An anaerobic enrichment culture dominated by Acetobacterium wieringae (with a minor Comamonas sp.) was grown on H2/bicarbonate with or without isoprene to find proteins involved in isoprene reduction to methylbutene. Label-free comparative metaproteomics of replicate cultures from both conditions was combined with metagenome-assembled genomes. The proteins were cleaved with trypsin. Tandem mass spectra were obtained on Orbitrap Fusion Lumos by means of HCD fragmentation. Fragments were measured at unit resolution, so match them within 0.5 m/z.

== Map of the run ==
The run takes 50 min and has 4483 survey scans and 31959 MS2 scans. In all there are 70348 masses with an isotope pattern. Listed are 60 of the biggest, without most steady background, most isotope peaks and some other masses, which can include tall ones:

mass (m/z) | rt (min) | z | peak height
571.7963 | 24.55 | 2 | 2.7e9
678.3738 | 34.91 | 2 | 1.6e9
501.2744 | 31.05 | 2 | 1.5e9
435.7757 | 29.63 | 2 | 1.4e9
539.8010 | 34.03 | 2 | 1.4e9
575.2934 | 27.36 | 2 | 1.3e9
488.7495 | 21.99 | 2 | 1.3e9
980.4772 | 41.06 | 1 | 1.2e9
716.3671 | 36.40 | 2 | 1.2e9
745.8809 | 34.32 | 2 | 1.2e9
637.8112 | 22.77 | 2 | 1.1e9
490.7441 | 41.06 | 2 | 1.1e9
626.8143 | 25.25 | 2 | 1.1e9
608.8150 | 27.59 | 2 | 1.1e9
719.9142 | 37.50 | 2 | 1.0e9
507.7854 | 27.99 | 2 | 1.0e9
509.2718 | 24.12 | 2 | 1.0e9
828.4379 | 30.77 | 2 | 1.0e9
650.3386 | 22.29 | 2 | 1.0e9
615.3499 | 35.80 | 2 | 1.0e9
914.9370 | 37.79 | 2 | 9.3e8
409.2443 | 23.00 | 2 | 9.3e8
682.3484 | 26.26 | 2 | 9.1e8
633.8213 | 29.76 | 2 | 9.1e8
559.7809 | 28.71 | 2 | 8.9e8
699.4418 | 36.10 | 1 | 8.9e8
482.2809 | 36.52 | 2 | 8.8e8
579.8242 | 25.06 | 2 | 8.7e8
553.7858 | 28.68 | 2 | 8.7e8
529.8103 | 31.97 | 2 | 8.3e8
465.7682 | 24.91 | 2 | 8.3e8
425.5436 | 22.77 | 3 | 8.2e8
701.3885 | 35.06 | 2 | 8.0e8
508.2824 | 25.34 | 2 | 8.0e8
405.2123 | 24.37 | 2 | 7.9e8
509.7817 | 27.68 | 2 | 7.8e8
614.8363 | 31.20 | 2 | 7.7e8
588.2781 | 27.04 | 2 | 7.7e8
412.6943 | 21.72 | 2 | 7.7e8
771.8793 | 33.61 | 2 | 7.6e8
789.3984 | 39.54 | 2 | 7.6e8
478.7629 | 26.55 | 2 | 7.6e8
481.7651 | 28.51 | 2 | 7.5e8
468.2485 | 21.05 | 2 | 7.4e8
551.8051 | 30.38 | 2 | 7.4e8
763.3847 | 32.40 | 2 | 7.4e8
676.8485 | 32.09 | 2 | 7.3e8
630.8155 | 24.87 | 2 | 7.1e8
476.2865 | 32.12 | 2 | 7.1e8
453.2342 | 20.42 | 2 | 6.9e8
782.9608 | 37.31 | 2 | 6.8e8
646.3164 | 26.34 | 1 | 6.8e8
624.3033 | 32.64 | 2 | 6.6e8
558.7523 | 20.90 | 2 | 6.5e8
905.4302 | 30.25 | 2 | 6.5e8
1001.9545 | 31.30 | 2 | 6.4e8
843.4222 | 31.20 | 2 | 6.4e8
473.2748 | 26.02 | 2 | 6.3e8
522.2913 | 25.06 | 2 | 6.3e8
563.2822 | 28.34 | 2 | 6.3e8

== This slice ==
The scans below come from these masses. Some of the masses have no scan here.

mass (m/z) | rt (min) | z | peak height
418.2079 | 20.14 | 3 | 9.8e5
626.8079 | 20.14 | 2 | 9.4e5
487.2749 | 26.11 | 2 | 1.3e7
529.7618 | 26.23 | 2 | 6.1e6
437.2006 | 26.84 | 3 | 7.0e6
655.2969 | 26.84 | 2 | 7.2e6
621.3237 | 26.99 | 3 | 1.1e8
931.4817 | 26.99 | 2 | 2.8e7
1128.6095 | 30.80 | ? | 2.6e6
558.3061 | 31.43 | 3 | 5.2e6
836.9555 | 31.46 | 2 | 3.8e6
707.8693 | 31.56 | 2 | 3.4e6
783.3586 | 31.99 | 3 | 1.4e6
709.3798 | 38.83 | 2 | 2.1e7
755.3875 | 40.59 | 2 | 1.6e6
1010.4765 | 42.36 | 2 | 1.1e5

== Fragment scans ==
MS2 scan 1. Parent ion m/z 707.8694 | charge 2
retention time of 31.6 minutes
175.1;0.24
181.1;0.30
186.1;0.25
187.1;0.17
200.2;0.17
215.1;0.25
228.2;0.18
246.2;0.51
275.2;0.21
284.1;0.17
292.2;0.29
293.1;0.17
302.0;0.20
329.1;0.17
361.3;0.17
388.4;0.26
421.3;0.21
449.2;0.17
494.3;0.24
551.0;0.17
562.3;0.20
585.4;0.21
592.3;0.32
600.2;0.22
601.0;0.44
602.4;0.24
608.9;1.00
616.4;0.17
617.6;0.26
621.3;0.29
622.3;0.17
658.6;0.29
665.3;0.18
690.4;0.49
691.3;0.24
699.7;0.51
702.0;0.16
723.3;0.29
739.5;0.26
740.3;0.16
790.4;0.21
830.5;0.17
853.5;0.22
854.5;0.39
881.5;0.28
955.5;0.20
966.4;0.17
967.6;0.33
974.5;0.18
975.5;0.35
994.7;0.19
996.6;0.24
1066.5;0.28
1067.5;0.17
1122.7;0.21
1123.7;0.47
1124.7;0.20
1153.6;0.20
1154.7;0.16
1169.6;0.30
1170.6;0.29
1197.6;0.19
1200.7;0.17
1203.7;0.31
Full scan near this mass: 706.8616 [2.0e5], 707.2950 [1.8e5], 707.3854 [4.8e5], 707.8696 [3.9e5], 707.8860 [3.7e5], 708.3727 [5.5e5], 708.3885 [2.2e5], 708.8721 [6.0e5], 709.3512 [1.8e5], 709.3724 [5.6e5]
Ions assigned:
246.2 y2+
601.0 y10++
1169.6 b10+
658.6 y11++
739.5 y6+
215.1 b2+
602.4 y5+
853.5 y7+
585.4 y5-NH3+ or b10++
421.3 a4+
302.0 b3+
562.3 b5+
228.2 y2-H2O+
1200.7 y10+
284.1 b3-H2O+
966.4 y8+
361.3 y3+
449.2 b4+
Rank 1: VDSFLNHQLDVK [99%]

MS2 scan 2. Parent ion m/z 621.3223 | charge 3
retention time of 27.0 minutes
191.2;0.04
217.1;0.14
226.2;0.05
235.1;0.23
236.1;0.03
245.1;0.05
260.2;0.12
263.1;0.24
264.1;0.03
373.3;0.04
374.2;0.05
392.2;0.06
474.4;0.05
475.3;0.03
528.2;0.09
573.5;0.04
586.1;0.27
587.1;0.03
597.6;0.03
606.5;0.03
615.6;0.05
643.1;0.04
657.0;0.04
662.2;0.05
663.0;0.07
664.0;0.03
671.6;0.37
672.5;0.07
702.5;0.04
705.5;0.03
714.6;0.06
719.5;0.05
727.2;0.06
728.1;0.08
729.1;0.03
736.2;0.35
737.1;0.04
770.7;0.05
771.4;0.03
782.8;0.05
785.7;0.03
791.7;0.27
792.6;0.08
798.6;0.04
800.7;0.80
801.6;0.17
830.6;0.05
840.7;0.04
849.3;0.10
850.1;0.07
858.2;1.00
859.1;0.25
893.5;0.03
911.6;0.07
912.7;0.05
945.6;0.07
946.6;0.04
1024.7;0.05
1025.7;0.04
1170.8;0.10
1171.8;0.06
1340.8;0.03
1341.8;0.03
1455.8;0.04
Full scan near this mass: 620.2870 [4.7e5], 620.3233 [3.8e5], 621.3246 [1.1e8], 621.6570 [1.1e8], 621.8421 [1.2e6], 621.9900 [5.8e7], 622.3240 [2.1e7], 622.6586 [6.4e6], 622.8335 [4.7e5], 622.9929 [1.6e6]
Ions assigned:
858.2 y15++
800.7 y14++
671.6 y12++
736.2 y13++
586.1 y10++
791.7 y14-H2O++
263.1 b2+
235.1 a2+
260.2 y2+
1170.8 y10+
945.6 y8+
392.2 b3+
1171.8 y10+ isotope
245.1 b2-H2O+
474.4 y4+
374.2 b3-H2O+
830.6 y7+
702.5 y6+
946.6 y8+ isotope
643.1 y11++
573.5 y5+
373.3 y3+
Rank 1: FDEEGNPKDKEVTIIK [99%]

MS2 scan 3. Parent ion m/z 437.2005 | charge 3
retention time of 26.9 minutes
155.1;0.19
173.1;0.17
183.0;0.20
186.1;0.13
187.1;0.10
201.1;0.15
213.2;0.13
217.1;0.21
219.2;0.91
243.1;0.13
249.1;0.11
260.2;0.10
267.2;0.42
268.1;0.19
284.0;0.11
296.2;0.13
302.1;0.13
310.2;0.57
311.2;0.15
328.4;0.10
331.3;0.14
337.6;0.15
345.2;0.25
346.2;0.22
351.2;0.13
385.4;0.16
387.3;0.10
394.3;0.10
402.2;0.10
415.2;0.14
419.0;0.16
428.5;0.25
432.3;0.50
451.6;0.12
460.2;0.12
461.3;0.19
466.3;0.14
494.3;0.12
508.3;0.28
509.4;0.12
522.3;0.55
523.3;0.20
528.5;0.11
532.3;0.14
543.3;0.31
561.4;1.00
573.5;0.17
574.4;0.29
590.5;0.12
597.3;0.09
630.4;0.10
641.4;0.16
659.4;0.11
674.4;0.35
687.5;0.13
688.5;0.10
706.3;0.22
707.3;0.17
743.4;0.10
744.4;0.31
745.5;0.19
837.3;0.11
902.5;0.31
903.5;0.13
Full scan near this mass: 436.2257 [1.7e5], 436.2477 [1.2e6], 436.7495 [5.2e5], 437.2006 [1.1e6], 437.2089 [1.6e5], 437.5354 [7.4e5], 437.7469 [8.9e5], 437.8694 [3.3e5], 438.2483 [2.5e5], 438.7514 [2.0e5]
Ions assigned:
310.2 y2+
522.3 y4+
267.2 a2+
902.5 y7+
508.3 y8++
903.5 y7+ isotope
659.4 y5+
394.3 y6++
Rank 1: YMLDQHPDYK [99%]

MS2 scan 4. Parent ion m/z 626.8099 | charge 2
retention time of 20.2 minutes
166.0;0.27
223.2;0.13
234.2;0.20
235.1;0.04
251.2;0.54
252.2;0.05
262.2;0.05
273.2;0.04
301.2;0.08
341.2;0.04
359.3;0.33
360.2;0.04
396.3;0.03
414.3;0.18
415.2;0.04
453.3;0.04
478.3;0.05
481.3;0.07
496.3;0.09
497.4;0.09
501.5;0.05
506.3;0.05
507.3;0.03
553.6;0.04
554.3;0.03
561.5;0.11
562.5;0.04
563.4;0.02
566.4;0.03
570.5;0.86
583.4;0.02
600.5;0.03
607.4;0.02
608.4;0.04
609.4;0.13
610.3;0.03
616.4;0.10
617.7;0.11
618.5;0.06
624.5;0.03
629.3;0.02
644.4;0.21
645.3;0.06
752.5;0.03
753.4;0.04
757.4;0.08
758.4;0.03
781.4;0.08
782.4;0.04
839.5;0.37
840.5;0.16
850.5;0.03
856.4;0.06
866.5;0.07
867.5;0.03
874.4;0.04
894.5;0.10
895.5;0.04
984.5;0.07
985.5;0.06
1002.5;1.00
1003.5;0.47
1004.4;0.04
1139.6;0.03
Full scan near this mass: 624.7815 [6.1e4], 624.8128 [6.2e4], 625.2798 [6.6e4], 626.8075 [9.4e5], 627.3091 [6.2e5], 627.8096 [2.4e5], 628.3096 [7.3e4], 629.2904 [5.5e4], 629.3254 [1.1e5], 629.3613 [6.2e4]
Ions assigned:
1002.5 y8+
570.5 y9++
251.2 b2+
1003.5 y8+ isotope
839.5 y7+
359.3 y3+
234.2 b2-NH3+
414.3 b3+
840.5 y7+ isotope
223.2 a2+
561.5 y9-H2O++
617.7 prec-H2O++
894.5 b7+
496.3 y4+
757.4 b6+
984.5 y8-H2O+
866.5 a7+
478.3 y4-H2O+
262.2 y2+
360.2 y3+ isotope
895.5 b7+ isotope
341.2 y3-H2O+
415.2 b3+ isotope
752.5 y6+
758.4 b6+ isotope
1139.6 y9+
396.3 b3-H2O+
624.5 y5+
629.3 b5+
607.4 y5-NH3+
Rank 1: IHYSQQHPDK [99%]

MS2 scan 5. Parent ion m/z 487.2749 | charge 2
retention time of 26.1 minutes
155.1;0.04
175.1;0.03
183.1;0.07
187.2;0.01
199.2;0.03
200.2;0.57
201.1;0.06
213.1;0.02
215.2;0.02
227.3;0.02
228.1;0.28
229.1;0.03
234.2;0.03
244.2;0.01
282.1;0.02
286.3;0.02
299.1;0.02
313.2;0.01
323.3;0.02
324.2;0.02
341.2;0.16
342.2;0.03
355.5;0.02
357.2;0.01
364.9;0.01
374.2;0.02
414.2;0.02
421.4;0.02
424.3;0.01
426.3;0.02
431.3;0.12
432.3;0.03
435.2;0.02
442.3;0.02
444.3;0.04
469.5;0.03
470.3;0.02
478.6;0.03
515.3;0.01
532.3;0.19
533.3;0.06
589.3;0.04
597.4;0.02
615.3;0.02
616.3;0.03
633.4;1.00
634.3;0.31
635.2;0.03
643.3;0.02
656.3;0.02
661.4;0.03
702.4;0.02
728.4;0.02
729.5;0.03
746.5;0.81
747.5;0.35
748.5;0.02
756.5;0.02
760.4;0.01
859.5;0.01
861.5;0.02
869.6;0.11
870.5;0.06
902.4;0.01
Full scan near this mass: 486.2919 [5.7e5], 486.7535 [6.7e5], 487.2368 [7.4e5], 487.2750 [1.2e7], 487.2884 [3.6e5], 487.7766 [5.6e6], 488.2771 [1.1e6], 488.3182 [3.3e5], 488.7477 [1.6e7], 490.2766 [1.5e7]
Ions assigned:
633.4 y6+
746.5 y7+
200.2 a2+
747.5 y7+ isotope
634.3 y6+ isotope
228.1 b2+
532.3 y5+
341.2 b3+
431.3 y4+
533.3 y5+ isotope
175.1 y1+
729.5 y7-NH3+
616.3 y6-NH3+
432.3 y4+ isotope
323.3 b3-H2O+
728.4 y7-H2O+
374.2 y3+
Rank 1: NLITTGAQR [99%]

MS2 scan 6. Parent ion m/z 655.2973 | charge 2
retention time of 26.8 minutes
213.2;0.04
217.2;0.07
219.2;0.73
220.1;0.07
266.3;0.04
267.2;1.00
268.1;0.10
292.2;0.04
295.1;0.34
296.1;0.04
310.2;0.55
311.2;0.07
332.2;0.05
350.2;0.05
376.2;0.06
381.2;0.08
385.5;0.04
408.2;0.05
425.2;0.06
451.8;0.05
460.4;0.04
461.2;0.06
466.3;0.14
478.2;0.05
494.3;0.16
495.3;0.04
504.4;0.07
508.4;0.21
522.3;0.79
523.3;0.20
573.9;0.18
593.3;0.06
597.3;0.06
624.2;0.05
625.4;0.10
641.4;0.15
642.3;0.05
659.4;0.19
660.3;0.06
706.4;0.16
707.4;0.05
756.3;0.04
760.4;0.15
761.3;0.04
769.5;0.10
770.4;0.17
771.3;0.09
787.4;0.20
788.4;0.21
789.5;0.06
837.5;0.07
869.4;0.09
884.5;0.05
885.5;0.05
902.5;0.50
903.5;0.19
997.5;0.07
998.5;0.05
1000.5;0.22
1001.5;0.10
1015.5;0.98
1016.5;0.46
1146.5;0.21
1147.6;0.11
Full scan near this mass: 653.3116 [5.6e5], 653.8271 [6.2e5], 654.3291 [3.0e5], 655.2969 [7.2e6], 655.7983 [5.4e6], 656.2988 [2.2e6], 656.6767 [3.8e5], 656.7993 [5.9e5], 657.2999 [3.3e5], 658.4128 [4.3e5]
Same neutral mass as scan 3, in a different charge state and at about the same time. Shared peaks include scan 3's y2+, y4+, y5+, y7+ and y8++.
Ions assigned:
267.2 a2+
1015.5 y8+
522.3 y4+
310.2 y2+
902.5 y7+
1016.5 y8+ isotope
295.1 b2+
1000.5 b8+
788.4 b6+
508.4 y8++
1146.5 y9+
523.3 b4+
787.4 y6+
903.5 y7+ isotope
659.4 y5+
573.9 y9++
770.4 b6-H2O+ or y6-NH3+
641.4 y5-H2O+
760.4 a6+
1147.6 y9+ isotope
769.5 y6-H2O+
1001.5 b8+ isotope
997.5 y8-H2O+
504.4 y4-H2O+
660.3 y5+ isotope
425.2 y3+
789.5 b6+ isotope
451.8 y7++
884.5 y7-H2O+
292.2 y2-H2O+
Rank 1: YMLDQHPDYK [99%]

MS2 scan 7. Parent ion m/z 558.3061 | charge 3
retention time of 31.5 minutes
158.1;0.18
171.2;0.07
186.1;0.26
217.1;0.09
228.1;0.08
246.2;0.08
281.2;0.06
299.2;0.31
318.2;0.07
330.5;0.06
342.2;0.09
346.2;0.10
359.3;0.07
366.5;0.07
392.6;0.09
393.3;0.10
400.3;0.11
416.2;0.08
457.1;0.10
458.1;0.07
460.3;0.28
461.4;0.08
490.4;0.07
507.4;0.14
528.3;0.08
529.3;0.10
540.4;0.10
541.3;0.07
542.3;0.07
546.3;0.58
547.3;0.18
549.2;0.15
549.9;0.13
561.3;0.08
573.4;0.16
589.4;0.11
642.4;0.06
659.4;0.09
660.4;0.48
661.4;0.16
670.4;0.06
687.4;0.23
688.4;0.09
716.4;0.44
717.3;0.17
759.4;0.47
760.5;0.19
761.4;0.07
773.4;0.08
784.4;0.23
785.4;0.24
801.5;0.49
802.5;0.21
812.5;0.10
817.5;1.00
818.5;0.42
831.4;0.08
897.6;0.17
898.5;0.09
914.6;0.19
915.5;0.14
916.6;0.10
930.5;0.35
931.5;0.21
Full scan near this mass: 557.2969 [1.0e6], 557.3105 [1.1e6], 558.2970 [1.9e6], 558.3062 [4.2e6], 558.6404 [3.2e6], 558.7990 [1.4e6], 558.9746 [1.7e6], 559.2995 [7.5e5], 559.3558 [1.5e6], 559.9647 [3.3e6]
Ions assigned:
801.5 y7+
660.4 b6+
759.4 b7+
460.3 y4+
687.4 y6+
802.5 y7+ isotope
914.6 y8+
760.5 b7+ isotope
897.6 y8-NH3+
573.4 y5+
661.4 b6+ isotope
507.4 y9++
915.5 y8+ isotope
589.4 b5+
346.2 y3+
688.4 y6+ isotope
342.2 b3-NH3+
898.5 y8-NH3+ isotope
561.3 a5+
461.4 y4+ isotope
359.3 b3+
490.4 b4+
670.4 y6-NH3+
642.4 b6-H2O+
Rank 1: TKEMVAVLNNINAQK [99%]

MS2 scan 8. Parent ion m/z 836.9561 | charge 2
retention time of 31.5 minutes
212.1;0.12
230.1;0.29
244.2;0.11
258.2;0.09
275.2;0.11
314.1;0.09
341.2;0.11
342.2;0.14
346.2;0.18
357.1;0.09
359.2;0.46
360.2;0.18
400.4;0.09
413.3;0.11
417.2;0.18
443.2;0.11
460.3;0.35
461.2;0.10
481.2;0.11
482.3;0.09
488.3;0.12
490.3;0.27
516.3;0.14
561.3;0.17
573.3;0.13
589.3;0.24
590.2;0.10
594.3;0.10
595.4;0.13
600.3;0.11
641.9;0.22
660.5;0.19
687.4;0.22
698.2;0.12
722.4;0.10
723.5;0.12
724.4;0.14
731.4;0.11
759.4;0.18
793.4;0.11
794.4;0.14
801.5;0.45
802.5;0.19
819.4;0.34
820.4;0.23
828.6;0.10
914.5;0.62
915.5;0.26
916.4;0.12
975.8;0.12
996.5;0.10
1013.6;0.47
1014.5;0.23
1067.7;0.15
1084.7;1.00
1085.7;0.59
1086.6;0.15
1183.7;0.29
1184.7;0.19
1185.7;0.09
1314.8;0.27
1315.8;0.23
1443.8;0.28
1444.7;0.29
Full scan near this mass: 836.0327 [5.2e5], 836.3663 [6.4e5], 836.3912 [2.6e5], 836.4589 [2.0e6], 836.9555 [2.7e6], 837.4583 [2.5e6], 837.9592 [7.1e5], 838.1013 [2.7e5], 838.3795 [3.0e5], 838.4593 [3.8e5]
Same neutral mass as scan 7, in a different charge state and at about the same time. The peaks in common include scan 7's b6+, b7+, y3+, y4+, y5+, y6+, y7+ and y8+.
Ions assigned:
1084.7 y10+
914.5 y8+
1085.7 y10+ isotope
1013.6 y9+
359.2 b3+
801.5 y7+
460.3 y4+
1444.7 y13+ isotope
230.1 b2+
1183.7 y11+
1443.8 y13+
490.3 b4+
1314.8 y12+
915.5 y8+ isotope
589.3 b5+
1315.8 y12+ isotope
1014.5 y9+ isotope
687.4 y6+
660.5 b6+
802.5 y7+ isotope
1184.7 y11+ isotope
759.4 b7+
346.2 y3+
561.3 a5+
1067.7 y10-NH3+
342.2 b3-NH3+
573.3 y5+
212.1 b2-H2O+
443.2 y4-NH3+
341.2 b3-H2O+
275.2 y2+
590.2 b5+ isotope
722.4 y13++
996.5 y9-NH3+
461.2 y4+ isotope
258.2 y2-NH3+
Rank 1: TKEMVAVLNNINAQK [99%]

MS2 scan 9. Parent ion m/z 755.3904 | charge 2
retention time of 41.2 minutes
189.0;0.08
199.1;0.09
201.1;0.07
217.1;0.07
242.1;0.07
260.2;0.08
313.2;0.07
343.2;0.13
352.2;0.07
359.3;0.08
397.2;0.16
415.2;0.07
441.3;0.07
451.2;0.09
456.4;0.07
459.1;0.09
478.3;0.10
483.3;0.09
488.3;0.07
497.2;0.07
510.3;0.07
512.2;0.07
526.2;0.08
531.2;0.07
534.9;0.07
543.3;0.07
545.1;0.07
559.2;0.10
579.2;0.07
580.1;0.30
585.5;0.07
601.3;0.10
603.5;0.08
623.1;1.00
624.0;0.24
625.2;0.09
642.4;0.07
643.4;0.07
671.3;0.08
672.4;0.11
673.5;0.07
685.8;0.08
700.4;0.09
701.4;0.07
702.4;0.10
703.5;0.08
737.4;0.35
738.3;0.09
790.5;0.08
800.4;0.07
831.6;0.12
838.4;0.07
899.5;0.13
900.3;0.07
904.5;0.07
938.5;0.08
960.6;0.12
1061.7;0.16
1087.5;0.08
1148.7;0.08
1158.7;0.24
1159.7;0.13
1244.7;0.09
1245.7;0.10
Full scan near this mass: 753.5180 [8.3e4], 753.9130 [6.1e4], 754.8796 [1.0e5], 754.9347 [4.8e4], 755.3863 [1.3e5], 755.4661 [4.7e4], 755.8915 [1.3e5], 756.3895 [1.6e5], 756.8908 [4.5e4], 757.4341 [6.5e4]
Ions assigned:
580.1 y10++
1158.7 y10+
1061.7 y9+
1159.7 y10+ isotope
960.6 y8+
831.6 y7+
601.3 y5+
700.4 y6+
359.3 y3+
260.2 y2+
189.0 b2+
352.2 b3+
488.3 y4+
Rank 1: MGYPTEMVLEVIK [99%]

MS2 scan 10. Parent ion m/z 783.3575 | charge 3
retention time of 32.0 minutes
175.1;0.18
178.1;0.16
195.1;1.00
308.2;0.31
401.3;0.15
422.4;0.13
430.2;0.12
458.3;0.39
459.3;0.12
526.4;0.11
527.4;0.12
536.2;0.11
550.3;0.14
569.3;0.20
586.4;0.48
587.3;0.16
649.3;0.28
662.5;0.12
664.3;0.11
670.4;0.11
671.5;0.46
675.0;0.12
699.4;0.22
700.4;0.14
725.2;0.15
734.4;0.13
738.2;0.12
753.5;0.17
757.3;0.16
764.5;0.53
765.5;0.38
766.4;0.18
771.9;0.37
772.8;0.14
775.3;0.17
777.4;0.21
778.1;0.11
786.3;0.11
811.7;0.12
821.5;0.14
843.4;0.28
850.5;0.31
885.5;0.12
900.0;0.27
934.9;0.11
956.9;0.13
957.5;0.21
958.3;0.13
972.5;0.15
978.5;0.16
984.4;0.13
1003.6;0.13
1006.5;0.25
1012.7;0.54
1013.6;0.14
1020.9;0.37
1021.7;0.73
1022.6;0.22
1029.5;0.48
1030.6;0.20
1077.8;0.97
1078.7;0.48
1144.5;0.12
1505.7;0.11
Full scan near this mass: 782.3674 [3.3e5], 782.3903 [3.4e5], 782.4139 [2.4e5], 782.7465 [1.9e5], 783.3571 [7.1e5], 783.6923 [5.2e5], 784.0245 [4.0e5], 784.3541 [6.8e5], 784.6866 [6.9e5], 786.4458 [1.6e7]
Ions assigned:
195.1 b2+
1077.8 y19++
764.5 y20+++
1029.5 y9+
586.4 y5+
458.3 y4+
1020.9 y18++
308.2 b3+
850.5 y15++
649.3 b6+
843.4 b8+
900.0 y16++
1006.5 b9+
699.4 y6+
777.4 prec-H2O+++
1030.6 y9+ isotope
569.3 y5-NH3+
175.1 y1+
753.5 y13++
587.3 y5+ isotope
401.3 y3+
972.5 y8+
550.3 b5+
422.4 b8++
956.9 y17++
459.3 y4+ isotope
1144.5 y10+
885.5 y7+
1505.7 y13+
Rank 1: GHIQNVGDYPTDGSWIQGPER + a sodium ion in place of a proton (+21.982 Da) (site open) [90%]

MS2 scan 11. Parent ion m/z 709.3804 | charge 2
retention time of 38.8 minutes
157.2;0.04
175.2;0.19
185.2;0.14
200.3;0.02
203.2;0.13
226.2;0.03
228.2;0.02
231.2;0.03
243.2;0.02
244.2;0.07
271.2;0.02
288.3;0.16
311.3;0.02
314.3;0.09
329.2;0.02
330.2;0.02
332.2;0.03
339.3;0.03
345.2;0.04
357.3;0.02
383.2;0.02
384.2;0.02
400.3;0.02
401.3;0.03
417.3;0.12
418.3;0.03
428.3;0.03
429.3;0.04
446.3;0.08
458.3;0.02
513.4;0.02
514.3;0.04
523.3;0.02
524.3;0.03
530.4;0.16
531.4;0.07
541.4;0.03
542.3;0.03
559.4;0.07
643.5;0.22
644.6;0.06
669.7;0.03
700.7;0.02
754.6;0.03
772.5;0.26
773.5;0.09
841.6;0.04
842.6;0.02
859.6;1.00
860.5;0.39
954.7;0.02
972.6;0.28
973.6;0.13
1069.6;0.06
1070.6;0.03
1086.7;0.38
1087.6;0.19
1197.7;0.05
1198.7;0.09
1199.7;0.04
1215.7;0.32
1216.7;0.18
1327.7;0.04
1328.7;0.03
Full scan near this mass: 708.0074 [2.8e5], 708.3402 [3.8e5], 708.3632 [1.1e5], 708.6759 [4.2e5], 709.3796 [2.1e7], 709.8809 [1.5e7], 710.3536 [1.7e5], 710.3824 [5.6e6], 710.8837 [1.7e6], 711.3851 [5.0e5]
Ions assigned:
859.6 y7+
860.5 y7+ isotope
1086.7 y9+
1215.7 y10+
972.6 y8+
772.5 y6+
643.5 y5+
175.2 y1+ or a2+
1087.6 y9+ isotope
1216.7 y10+ isotope
530.4 y4+
288.3 y2+
185.2 b2-H2O+
973.6 y8+ isotope
203.2 b2+
417.3 y3+
1198.7 y10-NH3+
314.3 b3-H2O+
773.5 y6+ isotope
446.3 b4+
559.4 b5+
644.6 y5+ isotope
1069.6 y9-NH3+
1197.7 y10-H2O+
1199.7 y10-NH3+ isotope
429.3 b4-NH3+
157.2 y1-H2O+
841.6 y7-H2O+
428.3 b4-H2O+
542.3 b5-NH3+
1070.6 y9-NH3+ isotope
332.2 b3+
541.4 b5-H2O+
754.6 y6-H2O+
400.3 y3-NH3+
513.4 y4-NH3+
954.7 y8-H2O+
Rank 1: TTENLSELLEIR [99%]

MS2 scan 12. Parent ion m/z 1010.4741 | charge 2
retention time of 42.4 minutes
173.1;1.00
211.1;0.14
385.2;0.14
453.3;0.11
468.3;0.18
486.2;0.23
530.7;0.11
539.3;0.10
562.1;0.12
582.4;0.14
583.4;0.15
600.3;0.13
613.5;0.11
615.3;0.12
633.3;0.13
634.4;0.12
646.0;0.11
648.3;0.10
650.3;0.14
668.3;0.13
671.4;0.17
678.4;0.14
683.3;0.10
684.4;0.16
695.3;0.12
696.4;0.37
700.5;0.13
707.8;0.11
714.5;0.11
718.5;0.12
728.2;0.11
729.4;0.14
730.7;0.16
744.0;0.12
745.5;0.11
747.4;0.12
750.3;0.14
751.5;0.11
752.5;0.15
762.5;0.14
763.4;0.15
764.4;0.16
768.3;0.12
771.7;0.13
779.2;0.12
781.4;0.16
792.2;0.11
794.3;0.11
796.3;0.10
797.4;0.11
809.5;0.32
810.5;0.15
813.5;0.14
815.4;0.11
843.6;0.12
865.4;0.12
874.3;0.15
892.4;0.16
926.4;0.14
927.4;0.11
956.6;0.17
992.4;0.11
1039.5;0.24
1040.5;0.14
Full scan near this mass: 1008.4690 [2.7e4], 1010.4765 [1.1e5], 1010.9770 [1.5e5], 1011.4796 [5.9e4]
Ions assigned:
173.1 y2+
809.5 y8-H2O+
1039.5 b8+
892.4 b7+
763.4 b6+
810.5 y8-H2O+ isotope
874.3 b7-H2O+
582.4 b5-H2O+
1040.5 b8+ isotope
600.3 b5+
453.3 b4-H2O+
745.5 b6-H2O+
Rank 1: ELLDEYEFPGDDTPIIPG [90%]

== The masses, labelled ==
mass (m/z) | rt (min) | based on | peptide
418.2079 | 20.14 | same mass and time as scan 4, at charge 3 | IHYSQQHPDK
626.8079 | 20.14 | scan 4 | IHYSQQHPDK
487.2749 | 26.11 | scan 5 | NLITTGAQR
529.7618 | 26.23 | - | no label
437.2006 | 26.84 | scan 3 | YMLDQHPDYK
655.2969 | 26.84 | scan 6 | YMLDQHPDYK
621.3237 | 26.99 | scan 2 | FDEEGNPKDKEVTIIK
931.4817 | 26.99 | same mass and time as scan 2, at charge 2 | FDEEGNPKDKEVTIIK
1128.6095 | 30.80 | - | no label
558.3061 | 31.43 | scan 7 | TKEMVAVLNNINAQK
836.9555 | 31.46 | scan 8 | TKEMVAVLNNINAQK
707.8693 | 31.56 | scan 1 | VDSFLNHQLDVK
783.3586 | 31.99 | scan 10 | GHIQNVGDYPTDGSWIQGPER with a sodium ion in place of a proton (+21.982 Da) (unlocalised)
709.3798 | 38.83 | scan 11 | TTENLSELLEIR
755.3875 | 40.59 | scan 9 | MGYPTEMVLEVIK
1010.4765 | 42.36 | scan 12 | ELLDEYEFPGDDTPIIPG